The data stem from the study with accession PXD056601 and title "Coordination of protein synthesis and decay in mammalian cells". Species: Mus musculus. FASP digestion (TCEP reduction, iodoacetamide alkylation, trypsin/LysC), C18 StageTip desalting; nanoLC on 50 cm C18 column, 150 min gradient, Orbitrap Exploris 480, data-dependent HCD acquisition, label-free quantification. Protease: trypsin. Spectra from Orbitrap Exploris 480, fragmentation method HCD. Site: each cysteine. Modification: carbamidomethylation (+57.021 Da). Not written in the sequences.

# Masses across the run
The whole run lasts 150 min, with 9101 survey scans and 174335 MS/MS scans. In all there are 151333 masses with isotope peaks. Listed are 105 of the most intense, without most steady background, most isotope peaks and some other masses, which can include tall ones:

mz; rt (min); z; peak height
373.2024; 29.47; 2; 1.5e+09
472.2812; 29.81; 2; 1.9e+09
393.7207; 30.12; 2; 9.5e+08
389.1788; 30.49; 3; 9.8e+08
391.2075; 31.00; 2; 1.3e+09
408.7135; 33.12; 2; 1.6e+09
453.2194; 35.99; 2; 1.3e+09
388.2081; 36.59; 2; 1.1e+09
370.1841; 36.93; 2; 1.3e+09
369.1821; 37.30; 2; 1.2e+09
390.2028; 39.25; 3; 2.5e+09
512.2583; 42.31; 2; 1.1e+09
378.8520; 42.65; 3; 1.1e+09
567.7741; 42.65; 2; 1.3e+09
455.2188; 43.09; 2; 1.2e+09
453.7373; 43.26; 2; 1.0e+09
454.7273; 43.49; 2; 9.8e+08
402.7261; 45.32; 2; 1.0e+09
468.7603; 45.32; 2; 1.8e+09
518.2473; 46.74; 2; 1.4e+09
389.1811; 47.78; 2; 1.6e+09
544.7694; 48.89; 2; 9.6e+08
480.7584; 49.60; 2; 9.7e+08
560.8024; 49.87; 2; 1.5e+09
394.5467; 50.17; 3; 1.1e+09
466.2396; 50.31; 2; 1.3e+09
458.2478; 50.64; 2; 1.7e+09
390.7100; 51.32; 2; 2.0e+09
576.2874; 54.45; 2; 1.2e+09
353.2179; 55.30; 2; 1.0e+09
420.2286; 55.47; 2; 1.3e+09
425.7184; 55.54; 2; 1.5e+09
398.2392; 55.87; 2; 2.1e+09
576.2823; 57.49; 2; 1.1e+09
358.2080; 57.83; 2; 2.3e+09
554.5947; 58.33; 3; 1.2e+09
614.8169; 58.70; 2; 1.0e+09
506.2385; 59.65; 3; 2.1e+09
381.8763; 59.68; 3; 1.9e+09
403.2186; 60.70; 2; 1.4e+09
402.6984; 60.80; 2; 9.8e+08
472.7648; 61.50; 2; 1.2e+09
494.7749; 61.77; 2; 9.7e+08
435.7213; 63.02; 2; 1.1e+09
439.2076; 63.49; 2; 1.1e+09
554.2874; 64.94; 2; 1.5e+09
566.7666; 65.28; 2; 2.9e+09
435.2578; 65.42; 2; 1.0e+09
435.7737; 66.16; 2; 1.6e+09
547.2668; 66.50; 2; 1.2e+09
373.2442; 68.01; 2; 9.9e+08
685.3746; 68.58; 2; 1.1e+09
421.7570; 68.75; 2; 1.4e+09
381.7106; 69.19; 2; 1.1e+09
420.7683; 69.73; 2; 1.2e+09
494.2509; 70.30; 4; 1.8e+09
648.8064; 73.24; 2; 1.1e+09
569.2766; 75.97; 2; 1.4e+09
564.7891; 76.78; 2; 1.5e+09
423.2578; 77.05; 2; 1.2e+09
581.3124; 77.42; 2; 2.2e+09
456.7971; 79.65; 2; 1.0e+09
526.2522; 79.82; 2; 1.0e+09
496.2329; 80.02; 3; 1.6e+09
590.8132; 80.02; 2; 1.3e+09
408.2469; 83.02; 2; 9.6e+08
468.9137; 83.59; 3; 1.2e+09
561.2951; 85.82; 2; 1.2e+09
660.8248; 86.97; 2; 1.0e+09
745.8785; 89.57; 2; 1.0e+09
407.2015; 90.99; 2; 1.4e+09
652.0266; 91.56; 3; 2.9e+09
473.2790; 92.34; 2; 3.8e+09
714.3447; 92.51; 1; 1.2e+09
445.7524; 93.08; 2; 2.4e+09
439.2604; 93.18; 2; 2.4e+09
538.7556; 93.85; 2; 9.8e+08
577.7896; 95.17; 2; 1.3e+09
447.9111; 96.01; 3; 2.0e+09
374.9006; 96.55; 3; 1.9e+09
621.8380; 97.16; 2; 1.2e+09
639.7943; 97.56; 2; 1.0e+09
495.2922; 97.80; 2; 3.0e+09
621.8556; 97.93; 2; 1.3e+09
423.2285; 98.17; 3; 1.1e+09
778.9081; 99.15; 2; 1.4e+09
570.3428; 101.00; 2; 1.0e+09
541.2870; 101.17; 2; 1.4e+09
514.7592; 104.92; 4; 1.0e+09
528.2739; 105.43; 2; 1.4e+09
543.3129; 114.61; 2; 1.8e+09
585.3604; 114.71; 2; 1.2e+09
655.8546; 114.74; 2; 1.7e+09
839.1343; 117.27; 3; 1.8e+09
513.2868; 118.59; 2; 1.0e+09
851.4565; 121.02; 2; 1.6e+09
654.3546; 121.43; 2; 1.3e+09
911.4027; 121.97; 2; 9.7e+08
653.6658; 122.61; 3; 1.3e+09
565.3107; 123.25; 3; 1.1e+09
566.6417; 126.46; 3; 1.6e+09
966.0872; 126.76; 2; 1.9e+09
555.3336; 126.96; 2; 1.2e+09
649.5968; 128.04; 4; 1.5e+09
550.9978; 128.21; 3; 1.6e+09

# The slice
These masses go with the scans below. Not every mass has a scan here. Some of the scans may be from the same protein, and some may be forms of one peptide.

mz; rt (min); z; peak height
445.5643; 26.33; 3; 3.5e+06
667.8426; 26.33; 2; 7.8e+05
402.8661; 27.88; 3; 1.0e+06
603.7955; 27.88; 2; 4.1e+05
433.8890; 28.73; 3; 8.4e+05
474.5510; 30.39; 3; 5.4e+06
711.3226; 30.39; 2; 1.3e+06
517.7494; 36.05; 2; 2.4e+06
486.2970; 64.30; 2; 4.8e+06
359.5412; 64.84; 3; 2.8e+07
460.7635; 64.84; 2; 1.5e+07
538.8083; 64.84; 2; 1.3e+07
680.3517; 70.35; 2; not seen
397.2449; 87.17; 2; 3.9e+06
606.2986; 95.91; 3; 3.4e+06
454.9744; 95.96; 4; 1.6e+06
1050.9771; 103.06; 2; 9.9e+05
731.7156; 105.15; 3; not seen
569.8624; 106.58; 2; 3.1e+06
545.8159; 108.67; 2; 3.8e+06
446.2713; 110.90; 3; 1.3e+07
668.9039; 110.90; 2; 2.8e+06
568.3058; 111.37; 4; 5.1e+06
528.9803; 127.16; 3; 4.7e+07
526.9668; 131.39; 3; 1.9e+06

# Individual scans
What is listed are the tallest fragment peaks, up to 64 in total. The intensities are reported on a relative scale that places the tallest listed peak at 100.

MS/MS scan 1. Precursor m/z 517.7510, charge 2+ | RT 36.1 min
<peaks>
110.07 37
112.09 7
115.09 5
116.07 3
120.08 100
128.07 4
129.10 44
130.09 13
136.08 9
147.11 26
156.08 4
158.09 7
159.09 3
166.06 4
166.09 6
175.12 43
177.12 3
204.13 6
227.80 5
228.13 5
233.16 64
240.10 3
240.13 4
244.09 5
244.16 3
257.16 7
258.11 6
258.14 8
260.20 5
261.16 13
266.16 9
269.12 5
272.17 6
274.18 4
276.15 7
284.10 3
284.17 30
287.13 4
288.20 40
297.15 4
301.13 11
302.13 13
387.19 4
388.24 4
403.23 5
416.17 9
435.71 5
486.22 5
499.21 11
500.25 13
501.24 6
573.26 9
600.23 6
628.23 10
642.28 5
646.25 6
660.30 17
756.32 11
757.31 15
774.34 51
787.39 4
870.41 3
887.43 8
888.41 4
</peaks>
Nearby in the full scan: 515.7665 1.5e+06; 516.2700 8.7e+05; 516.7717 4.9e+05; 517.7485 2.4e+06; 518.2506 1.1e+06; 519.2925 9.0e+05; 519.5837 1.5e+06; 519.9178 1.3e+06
Peptide candidates:
1. FLNSSSDHK	99%
Ions assigned: imm(H) (110.07), imm(F) (120.08), y1-H2O (129.10), y1-NH3 (130.09), y1 (147.11), int. LN (228.13), a2 (233.16), b2 (261.16), y2-H2O (266.16), y2 (284.17), y5++ (287.13), y8-NH3++ (435.71), y5 (573.26), y6-H2O (642.28), y6 (660.30), y7-H2O (756.32), y7-NH3 (757.31), y7 (774.34), y8 (887.43)

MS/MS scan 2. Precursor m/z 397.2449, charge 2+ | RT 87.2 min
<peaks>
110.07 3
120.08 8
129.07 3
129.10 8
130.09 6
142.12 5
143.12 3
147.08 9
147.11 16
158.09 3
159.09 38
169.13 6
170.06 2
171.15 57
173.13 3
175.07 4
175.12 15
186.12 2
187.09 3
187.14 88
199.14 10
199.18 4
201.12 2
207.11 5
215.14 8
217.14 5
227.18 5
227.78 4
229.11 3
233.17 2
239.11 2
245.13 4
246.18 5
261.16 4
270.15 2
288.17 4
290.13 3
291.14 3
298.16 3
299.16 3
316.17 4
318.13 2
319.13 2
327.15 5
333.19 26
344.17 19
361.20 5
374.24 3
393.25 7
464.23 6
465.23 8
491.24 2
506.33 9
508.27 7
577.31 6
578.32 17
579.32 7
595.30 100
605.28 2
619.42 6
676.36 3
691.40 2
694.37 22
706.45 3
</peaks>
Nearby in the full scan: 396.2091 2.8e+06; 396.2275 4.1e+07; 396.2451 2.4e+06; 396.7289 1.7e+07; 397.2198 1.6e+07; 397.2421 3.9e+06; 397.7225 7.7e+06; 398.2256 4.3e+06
Peptide candidates:
1. SSLLFVK	90%
Ions assigned: imm(F) (120.08), y1-H2O (129.10), y1-NH3 (130.09), a2 (147.08), y1 (147.11), b2 (175.07), y2 (246.18), b3-H2O (270.15), y3 (393.25), y4 (506.33), y5 (619.42), y6 (706.45)

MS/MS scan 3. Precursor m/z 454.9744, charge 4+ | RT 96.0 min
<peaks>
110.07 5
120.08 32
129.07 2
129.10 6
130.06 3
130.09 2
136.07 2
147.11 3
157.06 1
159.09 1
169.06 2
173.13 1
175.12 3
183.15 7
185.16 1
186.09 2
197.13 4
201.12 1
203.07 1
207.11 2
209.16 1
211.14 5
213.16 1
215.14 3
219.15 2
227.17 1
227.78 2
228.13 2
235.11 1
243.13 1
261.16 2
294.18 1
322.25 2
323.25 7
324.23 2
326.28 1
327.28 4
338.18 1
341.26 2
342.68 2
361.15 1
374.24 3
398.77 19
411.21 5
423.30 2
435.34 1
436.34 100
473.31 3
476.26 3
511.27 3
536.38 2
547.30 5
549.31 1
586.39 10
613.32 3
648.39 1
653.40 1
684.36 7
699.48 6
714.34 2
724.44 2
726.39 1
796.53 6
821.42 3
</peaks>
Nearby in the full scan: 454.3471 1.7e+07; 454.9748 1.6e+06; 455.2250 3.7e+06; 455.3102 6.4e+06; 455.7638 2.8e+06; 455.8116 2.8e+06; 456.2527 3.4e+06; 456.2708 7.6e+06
Peptide candidates:
1. ELFSDGFSIHHAGMLR	99%
Ions assigned: imm(H) (110.07), imm(F) (120.08), y1 (175.12), a2 (215.14), b2 (243.13), int. SIH (338.18), y6++ (342.68), y7++ (411.21), y4 (476.26), y9++ (511.27), y5 (547.30), y11++ (613.32), y6 (684.36), y13++ (714.34), y7 (821.42)

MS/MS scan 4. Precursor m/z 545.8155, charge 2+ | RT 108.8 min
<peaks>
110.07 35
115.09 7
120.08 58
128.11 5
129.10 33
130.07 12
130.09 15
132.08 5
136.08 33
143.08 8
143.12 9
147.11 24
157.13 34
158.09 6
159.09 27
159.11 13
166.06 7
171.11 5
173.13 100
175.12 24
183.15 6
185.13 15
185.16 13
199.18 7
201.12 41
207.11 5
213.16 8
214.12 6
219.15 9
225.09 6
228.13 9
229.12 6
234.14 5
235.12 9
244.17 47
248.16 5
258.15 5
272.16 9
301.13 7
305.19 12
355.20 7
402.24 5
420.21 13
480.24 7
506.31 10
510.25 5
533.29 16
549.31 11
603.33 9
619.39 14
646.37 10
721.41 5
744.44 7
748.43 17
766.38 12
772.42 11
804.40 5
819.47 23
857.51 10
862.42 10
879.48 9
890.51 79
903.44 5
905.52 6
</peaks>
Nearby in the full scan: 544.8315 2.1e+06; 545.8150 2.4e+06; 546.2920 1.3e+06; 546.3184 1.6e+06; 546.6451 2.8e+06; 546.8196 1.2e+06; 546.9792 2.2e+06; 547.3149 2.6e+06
Peptide candidates:
1. TVAAELAIFR	99%
Ions assigned: int. AA-CO (115.09), imm(F) (120.08), int. AA (143.08), int. VA-CO (143.12), int. LA-CO (157.13), y1-NH3 (158.09), int. VA (171.11), a2 (173.13), y1 (175.12), int. LA (185.13), b2 (201.12), a3 (244.17), b3 (272.16), y4 (506.31), y5 (619.39), y6 (748.43), y7 (819.47), y8 (890.51)

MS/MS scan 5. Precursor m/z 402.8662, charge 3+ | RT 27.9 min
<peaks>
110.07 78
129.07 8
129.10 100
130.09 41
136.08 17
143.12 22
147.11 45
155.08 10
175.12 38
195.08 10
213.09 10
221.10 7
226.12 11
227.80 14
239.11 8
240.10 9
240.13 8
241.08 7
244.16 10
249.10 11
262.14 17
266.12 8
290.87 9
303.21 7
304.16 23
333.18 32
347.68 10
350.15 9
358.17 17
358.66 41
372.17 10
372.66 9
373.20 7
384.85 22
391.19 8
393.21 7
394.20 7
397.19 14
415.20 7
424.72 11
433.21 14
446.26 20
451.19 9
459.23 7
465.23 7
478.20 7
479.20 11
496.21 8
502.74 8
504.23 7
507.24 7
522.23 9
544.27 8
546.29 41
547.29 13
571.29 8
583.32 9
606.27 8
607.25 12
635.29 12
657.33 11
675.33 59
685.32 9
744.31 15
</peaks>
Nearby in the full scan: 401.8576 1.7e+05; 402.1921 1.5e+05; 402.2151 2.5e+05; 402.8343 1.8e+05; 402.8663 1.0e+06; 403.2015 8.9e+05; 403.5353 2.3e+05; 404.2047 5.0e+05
Peptide candidates:
1. QETHQHLADK	99%
Ions assigned: imm(H) (110.07), y1-H2O (129.10), y1-NH3 (130.09), y1 (147.11), b2-H2O (240.10), b2-NH3 (241.08), y2 (262.14), y3 (333.18), y6-NH3++ (347.68), b6-H2O++ (372.17), b6-NH3++ (372.66), parent-NH3+++ (397.19), y7++ (424.72), y4 (446.26), b4-H2O (478.20), b4 (496.21), int. THQH (504.23), b9-NH3++ (522.23), y5 (583.32), b5-H2O (606.27), b5-NH3 (607.25), b6-NH3 (744.31)

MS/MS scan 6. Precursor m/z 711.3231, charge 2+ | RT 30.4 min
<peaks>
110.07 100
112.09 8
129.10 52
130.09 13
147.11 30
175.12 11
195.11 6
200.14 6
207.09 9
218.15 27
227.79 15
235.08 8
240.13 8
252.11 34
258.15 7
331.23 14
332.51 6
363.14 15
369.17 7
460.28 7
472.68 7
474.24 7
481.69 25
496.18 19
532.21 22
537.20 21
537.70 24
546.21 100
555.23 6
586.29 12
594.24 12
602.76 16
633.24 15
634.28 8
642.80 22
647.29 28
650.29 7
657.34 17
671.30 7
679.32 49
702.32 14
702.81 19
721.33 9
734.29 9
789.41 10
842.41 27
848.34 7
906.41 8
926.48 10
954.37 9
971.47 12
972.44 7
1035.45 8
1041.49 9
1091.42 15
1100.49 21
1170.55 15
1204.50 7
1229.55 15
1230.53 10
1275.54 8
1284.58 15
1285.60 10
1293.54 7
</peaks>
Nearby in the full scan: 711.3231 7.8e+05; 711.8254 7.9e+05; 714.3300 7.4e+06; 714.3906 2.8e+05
Peptide candidates:
1. HNEDHTNNELAK	99%
Ions assigned: imm(H) (110.07), y1-H2O (129.10), y1-NH3 (130.09), y1 (147.11), y2-H2O (200.14), y2 (218.15), b2-NH3 (235.08), b2 (252.11), y3 (331.23), b3-H2O (363.14), y4 (460.28), b8-H2O++ (472.68), b8++ (481.69), b4 (496.18), b9-H2O++ (537.20), b9-NH3++ (537.70), b9++ (546.21), b10-NH3++ (594.24), b10++ (602.76), b5 (633.24), y11-NH3++ (634.28), y11++ (642.80), parent-H2O++ (702.32), parent-NH3++ (702.81), b6 (734.29), y7 (789.41), b7 (848.34), y8 (926.48), y9 (1041.49), b9 (1091.42), y10 (1170.55), b10 (1204.50), b11 (1275.54), y11 (1284.58)

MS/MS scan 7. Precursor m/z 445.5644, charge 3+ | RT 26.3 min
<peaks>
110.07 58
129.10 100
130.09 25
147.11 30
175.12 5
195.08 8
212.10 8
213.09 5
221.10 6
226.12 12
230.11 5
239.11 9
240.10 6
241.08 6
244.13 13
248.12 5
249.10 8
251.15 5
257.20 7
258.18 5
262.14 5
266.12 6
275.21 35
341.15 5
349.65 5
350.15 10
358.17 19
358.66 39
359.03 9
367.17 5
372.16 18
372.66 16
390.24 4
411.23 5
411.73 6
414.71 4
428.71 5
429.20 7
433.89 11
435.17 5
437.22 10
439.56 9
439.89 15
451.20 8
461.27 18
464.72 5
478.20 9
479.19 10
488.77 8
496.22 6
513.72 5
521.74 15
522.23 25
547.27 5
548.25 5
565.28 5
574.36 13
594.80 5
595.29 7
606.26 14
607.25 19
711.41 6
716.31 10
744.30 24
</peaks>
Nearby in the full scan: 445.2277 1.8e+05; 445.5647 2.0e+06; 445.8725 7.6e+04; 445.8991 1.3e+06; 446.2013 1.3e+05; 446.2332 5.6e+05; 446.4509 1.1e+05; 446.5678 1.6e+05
Against scan 5, the neutral mass is about 128.09 Da heavier. Recurring here: scan 5's b4 and y1. Moved by the same mass, divided by the ion's charge: that scan's y2 to 390.24 (y3 here), y3 to 461.27 (y4 here), y4 to 574.36 (y5 here), y5 to 711.41 (y6 here), y7++ to 488.77 (y8++ here).
Peptide candidates:
1. QETHQHLADKK	99%
Ions assigned: imm(H) (110.07), y1-H2O (129.10), y1-NH3 (130.09), y1 (147.11), int. TH-H2O (221.10), a2 (230.11), int. TH (239.11), b2-H2O (240.10), b2-NH3 (241.08), int. DK (244.13), int. HL (251.15), y2-H2O (257.20), y2-NH3 (258.18), int. HQ (266.12), y2 (275.21), b3-H2O (341.15), int. THQ (367.17), b6-H2O++ (372.16), b6-NH3++ (372.66), y3 (390.24), y7-H2O++ (411.23), y7-NH3++ (411.73), b7-H2O++ (428.71), b7-NH3++ (429.20), int. HLAD (437.22), parent-H2O+++ (439.56), parent-NH3+++ (439.89), y4 (461.27), b8-NH3++ (464.72), b4-H2O (478.20), b4-NH3 (479.19), y8++ (488.77), b4 (496.22), b9-H2O++ (521.74), b9-NH3++ (522.23), y5 (574.36), b10++ (594.80), b5-H2O (606.26), b5-NH3 (607.25), y6 (711.41), b6-NH3 (744.30)

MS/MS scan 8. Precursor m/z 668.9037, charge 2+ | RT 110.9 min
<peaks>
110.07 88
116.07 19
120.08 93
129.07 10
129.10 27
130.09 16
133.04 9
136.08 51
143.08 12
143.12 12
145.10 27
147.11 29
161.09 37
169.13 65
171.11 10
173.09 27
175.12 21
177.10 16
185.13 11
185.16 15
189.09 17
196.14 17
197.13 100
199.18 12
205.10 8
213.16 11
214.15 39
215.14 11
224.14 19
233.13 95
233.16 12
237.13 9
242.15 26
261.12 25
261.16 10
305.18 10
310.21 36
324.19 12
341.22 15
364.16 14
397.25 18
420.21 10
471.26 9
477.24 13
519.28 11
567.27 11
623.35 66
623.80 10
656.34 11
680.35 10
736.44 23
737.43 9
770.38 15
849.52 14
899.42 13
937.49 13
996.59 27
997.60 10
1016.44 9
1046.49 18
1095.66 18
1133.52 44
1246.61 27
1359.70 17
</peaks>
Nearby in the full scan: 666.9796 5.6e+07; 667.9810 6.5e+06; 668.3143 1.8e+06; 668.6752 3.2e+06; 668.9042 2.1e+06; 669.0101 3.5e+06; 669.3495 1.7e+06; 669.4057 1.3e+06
Peptide candidates:
1. QLVFLLPEHLK	99%
Ions assigned: imm(H) (110.07), imm(F) (120.08), y1-H2O (129.10), y1-NH3 (130.09), y1 (147.11), a2 (214.15), b2-H2O (224.14), b2 (242.15), b3-NH3 (324.19), b3 (341.22), int. PEH (364.16), y3 (397.25), b4-NH3 (471.26), int. LPEH (477.24), y5 (623.35), y6 (736.44), y7 (849.52), y8 (996.59), y9 (1095.66)
Probable second peptide in the scan: TSPYPVILSFENHVDSAK, 3+, precursor 668.67. Ions: b2 (189.09), y3 (305.18), y4 (420.21), y5 (519.28), y6 (656.34), y7 (770.38), y8 (899.42), y9 (1046.49), y10 (1133.52), y11 (1246.61), y12 (1359.70)

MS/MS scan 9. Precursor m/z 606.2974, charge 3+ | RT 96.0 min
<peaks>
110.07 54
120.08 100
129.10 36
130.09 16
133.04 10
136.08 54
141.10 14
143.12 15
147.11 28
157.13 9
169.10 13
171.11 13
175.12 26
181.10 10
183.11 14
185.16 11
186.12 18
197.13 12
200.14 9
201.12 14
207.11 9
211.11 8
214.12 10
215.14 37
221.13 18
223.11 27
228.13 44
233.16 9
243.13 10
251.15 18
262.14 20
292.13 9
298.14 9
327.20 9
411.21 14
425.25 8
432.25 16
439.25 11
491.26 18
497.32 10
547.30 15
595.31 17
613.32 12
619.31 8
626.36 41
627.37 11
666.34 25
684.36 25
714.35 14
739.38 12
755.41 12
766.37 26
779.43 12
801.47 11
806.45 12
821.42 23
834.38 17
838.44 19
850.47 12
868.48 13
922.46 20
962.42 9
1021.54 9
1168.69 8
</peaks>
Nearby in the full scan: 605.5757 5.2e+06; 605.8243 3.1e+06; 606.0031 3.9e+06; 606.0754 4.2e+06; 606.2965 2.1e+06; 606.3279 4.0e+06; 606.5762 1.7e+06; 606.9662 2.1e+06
Same neutral mass as scan 3, at another charge and at about the same time. Recurring here: scan 3's b2, y1, y5, y6, y7, y7++, y11++ and y13++.
Peptide candidates:
1. ELFSDGFSIHHAGMLR	99%
Ions assigned: imm(H) (110.07), imm(F) (120.08), y1 (175.12), a2 (215.14), b2 (243.13), int. GFS (292.13), y7++ (411.21), y5 (547.30), y11++ (613.32), y6 (684.36), y13++ (714.35), y7 (821.42), y9 (1021.54)

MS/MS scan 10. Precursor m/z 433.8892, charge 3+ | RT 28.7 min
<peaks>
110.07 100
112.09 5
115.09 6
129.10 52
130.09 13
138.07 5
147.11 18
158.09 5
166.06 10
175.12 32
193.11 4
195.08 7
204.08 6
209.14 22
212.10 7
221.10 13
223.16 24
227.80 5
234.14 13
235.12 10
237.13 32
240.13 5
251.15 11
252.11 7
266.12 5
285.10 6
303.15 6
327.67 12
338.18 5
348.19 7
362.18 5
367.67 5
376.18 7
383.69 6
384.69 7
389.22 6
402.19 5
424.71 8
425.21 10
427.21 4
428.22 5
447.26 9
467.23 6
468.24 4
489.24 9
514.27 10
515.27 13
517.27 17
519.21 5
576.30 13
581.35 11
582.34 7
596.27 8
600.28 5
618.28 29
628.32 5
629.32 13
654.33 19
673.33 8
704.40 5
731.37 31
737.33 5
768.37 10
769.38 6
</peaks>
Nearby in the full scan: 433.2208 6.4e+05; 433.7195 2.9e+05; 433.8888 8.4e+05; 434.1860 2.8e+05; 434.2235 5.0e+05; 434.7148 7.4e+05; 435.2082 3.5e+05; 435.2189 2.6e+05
Peptide candidates:
1. HVTEEKEVNSK	99%
Ions assigned: imm(H) (110.07), y1-H2O (129.10), y1-NH3 (130.09), y1 (147.11), a2 (209.14), y2 (234.14), b2 (237.13), b3 (338.18), y3 (348.19), b7++ (427.21), parent-NH3+++ (428.22), y4 (447.26), b4 (467.23), y5 (576.30), b5 (596.27), y6 (704.40)

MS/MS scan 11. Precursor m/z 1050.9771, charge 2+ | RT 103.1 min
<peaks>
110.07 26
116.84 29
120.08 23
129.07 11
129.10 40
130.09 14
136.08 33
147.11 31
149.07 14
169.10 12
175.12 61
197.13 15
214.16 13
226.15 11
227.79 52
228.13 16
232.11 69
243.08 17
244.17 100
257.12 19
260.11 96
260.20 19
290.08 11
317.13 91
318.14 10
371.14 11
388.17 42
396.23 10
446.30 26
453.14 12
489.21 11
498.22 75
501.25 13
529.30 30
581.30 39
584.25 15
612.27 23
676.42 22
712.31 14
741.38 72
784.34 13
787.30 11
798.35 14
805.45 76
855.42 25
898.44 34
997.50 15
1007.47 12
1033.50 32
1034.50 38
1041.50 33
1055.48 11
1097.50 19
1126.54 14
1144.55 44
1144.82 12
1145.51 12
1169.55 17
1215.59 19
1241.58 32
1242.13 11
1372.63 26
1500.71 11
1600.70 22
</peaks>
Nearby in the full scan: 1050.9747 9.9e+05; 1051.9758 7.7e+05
Peptide candidates:
1. MQQLNNMDEVCYESVLK	99%
Ions assigned: y1-H2O (129.10), y1-NH3 (130.09), imm(Y) (136.08), y1 (147.11), a2 (232.11), b2-NH3 (243.08), b2 (260.11), y2 (260.20), b3-NH3 (371.14), b3 (388.17), y4 (446.30), int. CYE (453.14), b4 (501.25), b6-NH3 (712.31), y7 (898.44), y8 (997.50), y9 (1126.54), y10 (1241.58), y13 (1600.70)
Probable second peptide in the scan: CVGVGESDGSIWNPDGIDPK, 2+, precursor 1051.48. Ions: y2 (244.17), b3 (317.13), y5 (529.30), y7 (741.38), y8 (855.42), y9 (1041.50)

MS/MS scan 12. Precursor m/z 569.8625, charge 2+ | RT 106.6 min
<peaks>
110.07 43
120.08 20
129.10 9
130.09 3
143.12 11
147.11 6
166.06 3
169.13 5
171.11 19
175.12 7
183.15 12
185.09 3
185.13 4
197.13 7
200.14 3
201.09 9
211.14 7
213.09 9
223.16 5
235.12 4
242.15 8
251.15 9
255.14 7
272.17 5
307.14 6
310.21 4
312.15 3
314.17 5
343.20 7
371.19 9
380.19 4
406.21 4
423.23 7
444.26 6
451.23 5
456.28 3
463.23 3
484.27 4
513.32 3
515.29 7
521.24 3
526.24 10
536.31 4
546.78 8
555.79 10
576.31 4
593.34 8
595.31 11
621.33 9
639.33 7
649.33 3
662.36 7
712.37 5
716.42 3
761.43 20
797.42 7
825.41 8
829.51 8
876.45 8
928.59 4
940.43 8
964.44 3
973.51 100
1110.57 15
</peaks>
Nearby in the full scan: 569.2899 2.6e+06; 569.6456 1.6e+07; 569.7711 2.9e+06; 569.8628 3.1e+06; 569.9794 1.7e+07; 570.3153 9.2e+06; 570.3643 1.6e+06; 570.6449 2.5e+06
Peptide candidates:
1. LPVINVGISVK	90%
Ions assigned: y1-H2O (129.10), y1-NH3 (130.09), y1 (147.11), a2 (183.15), b2 (211.14), b3 (310.21), y9-NH3++ (456.28), y10++ (513.32), y7 (716.42), y8 (829.51), y9 (928.59)
Probable second peptide in the scan: IGLAELHPDVFATAPR, 3+, precursor 569.64. Ions: b2 (171.11), y1 (175.12), y2 (272.17), y4 (444.26), b5 (484.27), y5 (515.29), y6 (662.36), y7 (761.43), y8 (876.45), y9 (973.51), y10 (1110.57)

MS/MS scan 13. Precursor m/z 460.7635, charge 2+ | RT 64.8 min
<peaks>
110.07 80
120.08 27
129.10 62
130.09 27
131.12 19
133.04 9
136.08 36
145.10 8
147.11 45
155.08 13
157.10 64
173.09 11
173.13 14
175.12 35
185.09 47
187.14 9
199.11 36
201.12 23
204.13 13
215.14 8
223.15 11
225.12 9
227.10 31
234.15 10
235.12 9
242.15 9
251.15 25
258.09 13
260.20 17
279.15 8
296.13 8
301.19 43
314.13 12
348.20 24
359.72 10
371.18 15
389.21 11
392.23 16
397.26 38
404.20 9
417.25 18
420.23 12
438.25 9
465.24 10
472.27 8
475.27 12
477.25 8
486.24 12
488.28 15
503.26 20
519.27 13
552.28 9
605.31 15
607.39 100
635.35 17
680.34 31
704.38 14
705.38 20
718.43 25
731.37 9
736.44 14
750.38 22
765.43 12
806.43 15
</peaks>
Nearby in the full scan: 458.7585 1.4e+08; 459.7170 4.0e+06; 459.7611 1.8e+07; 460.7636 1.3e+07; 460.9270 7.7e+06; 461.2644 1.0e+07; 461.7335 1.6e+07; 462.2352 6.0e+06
Peptide candidates:
1. SPEPIHLK	99%
Ions assigned: imm(H) (110.07), y1-H2O (129.10), y1-NH3 (130.09), y1 (147.11), a2 (157.10), b2 (185.09), y2 (260.20), b3-H2O (296.13), b3 (314.13), int. PIH (348.20), y6-H2O++ (359.72), y3 (397.26), y7++ (417.25), y5 (607.39), y6-H2O (718.43), y6 (736.44)

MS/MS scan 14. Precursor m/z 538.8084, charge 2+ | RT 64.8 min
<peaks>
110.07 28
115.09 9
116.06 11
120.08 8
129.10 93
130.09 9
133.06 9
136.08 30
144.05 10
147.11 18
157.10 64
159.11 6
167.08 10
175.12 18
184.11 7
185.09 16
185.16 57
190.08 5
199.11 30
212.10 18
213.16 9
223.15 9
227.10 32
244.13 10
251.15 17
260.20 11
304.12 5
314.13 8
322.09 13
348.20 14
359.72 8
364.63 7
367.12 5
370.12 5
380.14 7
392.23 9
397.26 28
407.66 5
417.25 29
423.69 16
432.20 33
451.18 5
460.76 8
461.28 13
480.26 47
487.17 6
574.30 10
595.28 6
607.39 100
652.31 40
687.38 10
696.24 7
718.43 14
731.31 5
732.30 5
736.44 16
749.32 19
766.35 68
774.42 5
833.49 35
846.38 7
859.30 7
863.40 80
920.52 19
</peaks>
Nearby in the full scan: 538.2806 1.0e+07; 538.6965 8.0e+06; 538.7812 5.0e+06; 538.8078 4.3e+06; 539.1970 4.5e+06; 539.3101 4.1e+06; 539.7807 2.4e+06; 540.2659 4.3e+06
Compared with scan 13, the neutral mass is about 156.09 Da heavier. The two peak together, so the shorter may have broken off the longer in the ion source. The peaks in common include that scan's y1, y2, y3, y5, y6 and y7++.
Peptide candidates:
1. GVSPEPIHLK	99%
Ions assigned: imm(H) (110.07), a2 (129.10), y1-NH3 (130.09), y1 (147.11), b2 (157.10), b3 (244.13), y2 (260.20), int. SPE (314.13), int. PIH (348.20), y6-H2O++ (359.72), y3 (397.26), y7++ (417.25), y8++ (460.76), int. PIHL (461.28), int. PEPIH (574.30), y5 (607.39), int. PEPIHL (687.38), y6-H2O (718.43), y6 (736.44), y7 (833.49), y8 (920.52)

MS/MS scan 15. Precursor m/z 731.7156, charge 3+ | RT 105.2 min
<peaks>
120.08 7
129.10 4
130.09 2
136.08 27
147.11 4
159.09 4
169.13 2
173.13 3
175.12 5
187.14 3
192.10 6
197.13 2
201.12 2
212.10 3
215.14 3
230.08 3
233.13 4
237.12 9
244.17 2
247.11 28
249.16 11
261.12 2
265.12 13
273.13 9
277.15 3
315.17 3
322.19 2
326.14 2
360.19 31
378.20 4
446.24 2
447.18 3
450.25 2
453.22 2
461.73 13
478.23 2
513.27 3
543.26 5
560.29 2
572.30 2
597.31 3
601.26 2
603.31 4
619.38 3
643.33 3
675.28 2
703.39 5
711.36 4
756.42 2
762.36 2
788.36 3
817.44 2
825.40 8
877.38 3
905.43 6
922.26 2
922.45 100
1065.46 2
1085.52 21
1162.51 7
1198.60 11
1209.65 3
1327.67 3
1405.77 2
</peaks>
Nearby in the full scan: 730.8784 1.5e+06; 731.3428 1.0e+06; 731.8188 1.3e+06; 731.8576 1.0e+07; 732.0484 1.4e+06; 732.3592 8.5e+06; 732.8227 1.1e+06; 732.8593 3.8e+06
Peptide candidates:
1. IPYGEPMPVGFEEKPVYIK	90%
Ions assigned: imm(F) (120.08), y1-H2O (129.10), y1-NH3 (130.09), imm(Y) (136.08), y1 (147.11), y5 (619.38), y12++ (703.39), b7 (788.36), y14++ (817.44), y10 (1209.65), y12 (1405.77)
Probable second peptide in the scan: YTLYPNNFQFR, 2+, precursor 731.86. Ions: y1 (175.12), b2 (265.12), y2 (322.19), b3 (378.20), y3 (450.25), y4 (597.31), y5 (711.36), y6 (825.40), y7 (922.45), y8 (1085.52), y9 (1198.60)

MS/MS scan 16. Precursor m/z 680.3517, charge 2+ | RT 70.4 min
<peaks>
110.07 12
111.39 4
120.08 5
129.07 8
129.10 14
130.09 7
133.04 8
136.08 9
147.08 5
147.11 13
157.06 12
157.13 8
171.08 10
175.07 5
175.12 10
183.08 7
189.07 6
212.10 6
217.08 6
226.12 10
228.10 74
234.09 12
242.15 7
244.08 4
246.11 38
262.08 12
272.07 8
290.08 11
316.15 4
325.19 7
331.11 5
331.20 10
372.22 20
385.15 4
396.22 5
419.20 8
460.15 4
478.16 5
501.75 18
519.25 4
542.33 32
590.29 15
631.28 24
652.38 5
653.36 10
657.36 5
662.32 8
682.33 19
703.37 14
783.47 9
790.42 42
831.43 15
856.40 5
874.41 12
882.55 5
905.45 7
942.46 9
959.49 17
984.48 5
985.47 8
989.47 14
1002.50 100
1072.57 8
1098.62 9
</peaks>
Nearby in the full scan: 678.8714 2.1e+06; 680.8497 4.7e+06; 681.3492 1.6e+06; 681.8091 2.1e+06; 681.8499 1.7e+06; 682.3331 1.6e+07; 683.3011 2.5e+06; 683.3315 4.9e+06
Peptide candidates:
1. CTSEVIQPNLAK	90%
Ions assigned: y1-H2O (129.10), y1-NH3 (130.09), a1 (133.04), y1 (147.11), a2 (234.09), b2-H2O (244.08), b2 (262.08), b3-H2O (331.11), b4-H2O (460.15), b4 (478.16), y5 (542.33), y6-NH3 (653.36), y7 (783.47), y8 (882.55), y10 (1098.62)
Probable second peptide in the scan: ECIQQLAENTR, 2+, precursor 681.32. Ions: y1 (175.12), b2 (290.08), y4 (519.25), y5 (590.29), y6 (703.37), y7 (831.43), y8 (959.49), y9 (1072.57)

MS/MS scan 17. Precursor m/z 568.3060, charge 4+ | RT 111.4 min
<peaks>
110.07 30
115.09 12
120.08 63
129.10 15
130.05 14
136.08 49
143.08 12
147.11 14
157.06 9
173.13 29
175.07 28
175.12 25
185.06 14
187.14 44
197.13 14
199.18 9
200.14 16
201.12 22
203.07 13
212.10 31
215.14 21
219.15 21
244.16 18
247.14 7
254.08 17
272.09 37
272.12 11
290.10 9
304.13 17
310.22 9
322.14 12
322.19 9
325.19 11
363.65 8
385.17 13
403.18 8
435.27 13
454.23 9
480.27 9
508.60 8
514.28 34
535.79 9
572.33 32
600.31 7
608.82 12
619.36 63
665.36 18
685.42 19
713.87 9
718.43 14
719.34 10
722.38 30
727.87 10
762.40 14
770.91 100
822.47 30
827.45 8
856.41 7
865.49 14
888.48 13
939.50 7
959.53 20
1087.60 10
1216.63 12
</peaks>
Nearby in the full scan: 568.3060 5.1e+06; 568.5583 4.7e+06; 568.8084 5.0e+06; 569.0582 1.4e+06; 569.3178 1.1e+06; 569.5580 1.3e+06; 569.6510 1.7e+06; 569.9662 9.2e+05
Peptide candidates:
1. DSSLLTIPNIEQHHLHLFR	99%
Ions assigned: imm(H) (110.07), imm(F) (120.08), int. SL-CO (173.13), a2 (175.07), y1 (175.12), b2-H2O (185.06), int. LT-CO (187.14), int. LT-H2O (197.13), int. SL (201.12), b2 (203.07), int. PN (212.10), int. LT (215.14), b3-H2O (272.09), b3 (290.10), y2 (322.19), int. IPN (325.19), b4-H2O (385.17), b4 (403.18), y3 (435.27), int. PNIE (454.23), y7++ (480.27), y12+++ (514.28), y8-NH3++ (535.79), y4 (572.33), y9-NH3++ (600.31), y9++ (608.82), y10++ (665.36), y5 (685.42), y11-NH3++ (713.87), y11++ (722.38), y12-NH3++ (762.40), y12++ (770.91), y6 (822.47), b8 (827.45), y7 (959.53), y8 (1087.60), y9 (1216.63)

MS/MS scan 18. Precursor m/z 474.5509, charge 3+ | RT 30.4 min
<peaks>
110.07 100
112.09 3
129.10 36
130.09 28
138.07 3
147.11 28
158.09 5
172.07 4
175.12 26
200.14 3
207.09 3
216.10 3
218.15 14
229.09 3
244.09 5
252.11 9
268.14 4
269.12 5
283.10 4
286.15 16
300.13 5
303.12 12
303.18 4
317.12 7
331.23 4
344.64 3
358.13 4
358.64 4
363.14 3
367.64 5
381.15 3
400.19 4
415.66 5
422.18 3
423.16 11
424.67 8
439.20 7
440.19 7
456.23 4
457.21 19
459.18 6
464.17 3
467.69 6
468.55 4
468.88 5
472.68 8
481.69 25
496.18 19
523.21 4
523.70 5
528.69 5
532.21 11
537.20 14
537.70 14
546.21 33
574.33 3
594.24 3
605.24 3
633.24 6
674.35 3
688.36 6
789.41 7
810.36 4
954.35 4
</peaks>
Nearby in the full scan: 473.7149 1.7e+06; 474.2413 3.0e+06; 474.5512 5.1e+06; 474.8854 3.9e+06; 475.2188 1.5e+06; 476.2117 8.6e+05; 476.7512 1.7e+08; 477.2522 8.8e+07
The same neutral mass as scan 6, at another charge and at about the same time. Shared peaks include scan 6's b4, b5, b8++, b9++, y1, y2, y3 and y7.
Peptide candidates:
1. HNEDHTNNELAK	99%
Ions assigned: imm(H) (110.07), y1-H2O (129.10), y1-NH3 (130.09), y1 (147.11), y2-H2O (200.14), int. TN (216.10), y2 (218.15), int. NN (229.09), int. NE (244.09), b2 (252.11), b5++ (317.12), y3 (331.23), int. NNE (358.13), b6-H2O++ (358.64), b3-H2O (363.14), b6++ (367.64), b3 (381.15), b7-H2O++ (415.66), b7++ (424.67), int. TNNE (459.18), parent-H2O+++ (468.55), parent-NH3+++ (468.88), b8-H2O++ (472.68), b8++ (481.69), b4 (496.18), b9-H2O++ (537.20), b9-NH3++ (537.70), b9++ (546.21), y5 (574.33), b10-NH3++ (594.24), a5 (605.24), b5 (633.24), y6 (688.36), y7 (789.41)

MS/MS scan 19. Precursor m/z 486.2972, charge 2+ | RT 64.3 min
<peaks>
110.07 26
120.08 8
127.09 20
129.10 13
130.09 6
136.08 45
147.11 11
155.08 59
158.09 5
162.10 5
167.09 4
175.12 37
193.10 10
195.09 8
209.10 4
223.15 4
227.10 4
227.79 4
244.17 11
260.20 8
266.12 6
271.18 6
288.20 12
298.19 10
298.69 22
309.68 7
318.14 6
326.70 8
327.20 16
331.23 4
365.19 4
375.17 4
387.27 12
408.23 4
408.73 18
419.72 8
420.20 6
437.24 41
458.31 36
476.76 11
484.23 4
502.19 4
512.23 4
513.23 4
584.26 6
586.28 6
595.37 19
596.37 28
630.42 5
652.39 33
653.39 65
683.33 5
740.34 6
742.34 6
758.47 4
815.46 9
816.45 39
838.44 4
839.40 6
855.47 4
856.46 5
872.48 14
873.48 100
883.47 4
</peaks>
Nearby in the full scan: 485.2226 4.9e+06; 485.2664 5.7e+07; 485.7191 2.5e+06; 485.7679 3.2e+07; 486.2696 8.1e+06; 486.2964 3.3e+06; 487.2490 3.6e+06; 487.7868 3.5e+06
Peptide candidates:
1. VNQTVVALK	90%
Ions assigned: y1-H2O (129.10), y1-NH3 (130.09), y1 (147.11), y2 (260.20), y3 (331.23), y6 (630.42)

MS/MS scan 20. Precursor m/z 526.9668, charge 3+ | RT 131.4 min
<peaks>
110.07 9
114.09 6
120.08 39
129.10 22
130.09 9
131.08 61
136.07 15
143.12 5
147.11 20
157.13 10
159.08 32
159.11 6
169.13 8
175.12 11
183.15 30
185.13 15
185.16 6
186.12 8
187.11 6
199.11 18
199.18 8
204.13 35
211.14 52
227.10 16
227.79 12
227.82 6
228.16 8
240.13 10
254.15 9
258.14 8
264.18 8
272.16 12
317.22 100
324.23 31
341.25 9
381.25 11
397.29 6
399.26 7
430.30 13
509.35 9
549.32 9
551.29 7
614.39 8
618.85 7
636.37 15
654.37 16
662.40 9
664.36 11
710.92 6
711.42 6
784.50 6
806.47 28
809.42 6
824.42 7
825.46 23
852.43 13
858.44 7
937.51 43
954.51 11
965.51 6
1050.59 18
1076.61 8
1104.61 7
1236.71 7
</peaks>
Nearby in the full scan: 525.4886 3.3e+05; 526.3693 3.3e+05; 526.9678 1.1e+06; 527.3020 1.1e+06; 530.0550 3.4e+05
Peptide candidates:
1. TVAAELAIFRVFNK	80%
Ions assigned: imm(F) (120.08), y1-H2O (129.10), y1-NH3 (130.09), y2++ (131.08), y1 (147.11), y4++ (254.15), b3 (272.16), y10++ (618.85), y11++ (654.37), y10 (1236.71)

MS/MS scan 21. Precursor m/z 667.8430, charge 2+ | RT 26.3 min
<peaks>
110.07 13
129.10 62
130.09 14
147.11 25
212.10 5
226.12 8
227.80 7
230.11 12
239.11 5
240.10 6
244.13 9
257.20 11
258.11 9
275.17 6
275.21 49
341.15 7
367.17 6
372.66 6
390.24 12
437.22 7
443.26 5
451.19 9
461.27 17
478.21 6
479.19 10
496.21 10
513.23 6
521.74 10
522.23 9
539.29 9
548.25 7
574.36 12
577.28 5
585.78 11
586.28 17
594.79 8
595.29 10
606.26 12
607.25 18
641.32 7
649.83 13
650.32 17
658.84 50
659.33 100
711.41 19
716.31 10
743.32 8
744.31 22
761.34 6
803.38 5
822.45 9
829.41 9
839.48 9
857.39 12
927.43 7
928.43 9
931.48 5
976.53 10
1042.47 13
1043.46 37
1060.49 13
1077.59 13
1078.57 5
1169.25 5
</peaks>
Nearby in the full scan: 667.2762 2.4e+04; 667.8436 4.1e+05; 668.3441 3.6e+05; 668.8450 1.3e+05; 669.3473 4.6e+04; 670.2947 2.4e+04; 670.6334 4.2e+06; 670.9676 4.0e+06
The same neutral mass as scan 7, in a different charge state and at about the same time. Recurring here: that scan's b4, b10++, y1, y2, y3, y4, y5 and y6.
Peptide candidates:
1. QETHQHLADKK	99%
Ions assigned: imm(H) (110.07), y1-H2O (129.10), y1-NH3 (130.09), y1 (147.11), a2 (230.11), int. TH (239.11), b2-H2O (240.10), int. DK (244.13), y2-H2O (257.20), b2 (258.11), y2 (275.21), b3-H2O (341.15), int. THQ (367.17), b6-NH3++ (372.66), y3 (390.24), int. HLAD (437.22), y4-H2O (443.26), y4 (461.27), b4-H2O (478.21), b4-NH3 (479.19), b4 (496.21), b9-H2O++ (521.74), b9-NH3++ (522.23), y9++ (539.29), y5 (574.36), b10-H2O++ (585.78), b10-NH3++ (586.28), b10++ (594.79), b10++ iso1 (595.29), b5-H2O (606.26), b5-NH3 (607.25), parent-H2O++ (658.84), parent-NH3++ (659.33), y6 (711.41), b6-H2O (743.32), b6-NH3 (744.31), b6 (761.34), y7-NH3 (822.45), y7 (839.48), b7-NH3 (857.39), b8-NH3 (928.43), y8 (976.53), b9-H2O (1042.47), b9-NH3 (1043.46), b9 (1060.49), y9 (1077.59)

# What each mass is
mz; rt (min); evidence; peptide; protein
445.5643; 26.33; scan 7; QETHQHLADKK; Mrps5
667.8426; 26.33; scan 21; QETHQHLADKK; Mrps5
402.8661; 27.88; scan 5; QETHQHLADK; Mrps5
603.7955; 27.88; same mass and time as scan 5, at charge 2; QETHQHLADK; Mrps5
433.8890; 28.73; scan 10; HVTEEKEVNSK; Rnaseh2b
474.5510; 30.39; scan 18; HNEDHTNNELAK; Ascc3
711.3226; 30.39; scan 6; HNEDHTNNELAK; Ascc3
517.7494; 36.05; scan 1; FLNSSSDHK; Ascc3
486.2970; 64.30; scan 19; VNQTVVALK; Rnaseh2b
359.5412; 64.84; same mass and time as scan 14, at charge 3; GVSPEPIHLK; Dnm1l
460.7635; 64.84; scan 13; SPEPIHLK; Dnm1l
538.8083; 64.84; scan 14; GVSPEPIHLK; Dnm1l
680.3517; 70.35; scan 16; CTSEVIQPNLAK; Dipk1a
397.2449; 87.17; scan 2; SSLLFVK; Rnaseh2b
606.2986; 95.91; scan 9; ELFSDGFSIHHAGMLR; Ascc3
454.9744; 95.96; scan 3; ELFSDGFSIHHAGMLR; Ascc3
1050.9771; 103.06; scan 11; MQQLNNMDEVCYESVLK; Ascc3
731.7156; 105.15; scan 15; IPYGEPMPVGFEEKPVYIK; Ascc3
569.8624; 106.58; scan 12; LPVINVGISVK; Ascc3
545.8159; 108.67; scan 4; TVAAELAIFR; Ascc3
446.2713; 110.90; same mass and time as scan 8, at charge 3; QLVFLLPEHLK; Rnaseh2b
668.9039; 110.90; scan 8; QLVFLLPEHLK; Rnaseh2b
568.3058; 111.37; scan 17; DSSLLTIPNIEQHHLHLFR; Ascc3
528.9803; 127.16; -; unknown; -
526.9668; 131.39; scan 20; TVAAELAIFRVFNK (uncertain); Ascc3, if the peptide is right

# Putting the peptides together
- Scans 1, 3, 4, 6, 9, 11, 12, 15, 17 and 18: 8 peptides of Activating signal cointegrator 1 complex subunit 3 (Ascc3, E9PZJ8). These scans cover residues 294-302, 444-462, 695-711, 774-789, 1357-1366, 1863-1874, 1959-1977 and 2034-2044 of its 2198 residues. Scan 20 may belong here too.
- Scans 2, 8, 10 and 19: 4 peptides of Ribonuclease H2 subunit B (Rnaseh2b, Q80ZV0). These scans cover residues 14-24, 33-39, 140-150 and 168-176 of its 308 residues.
- Scans 5, 7 and 21: 2 peptides of Small ribosomal subunit protein uS5m (Mrps5, Q99N87). These scans cover residues 358-368 of its 432 residues.
- Scans 13 and 14: 2 peptides of Dynamin-1-like protein (Dnm1l, Q8K1M6). These scans cover residues 124-133 of its 736 residues.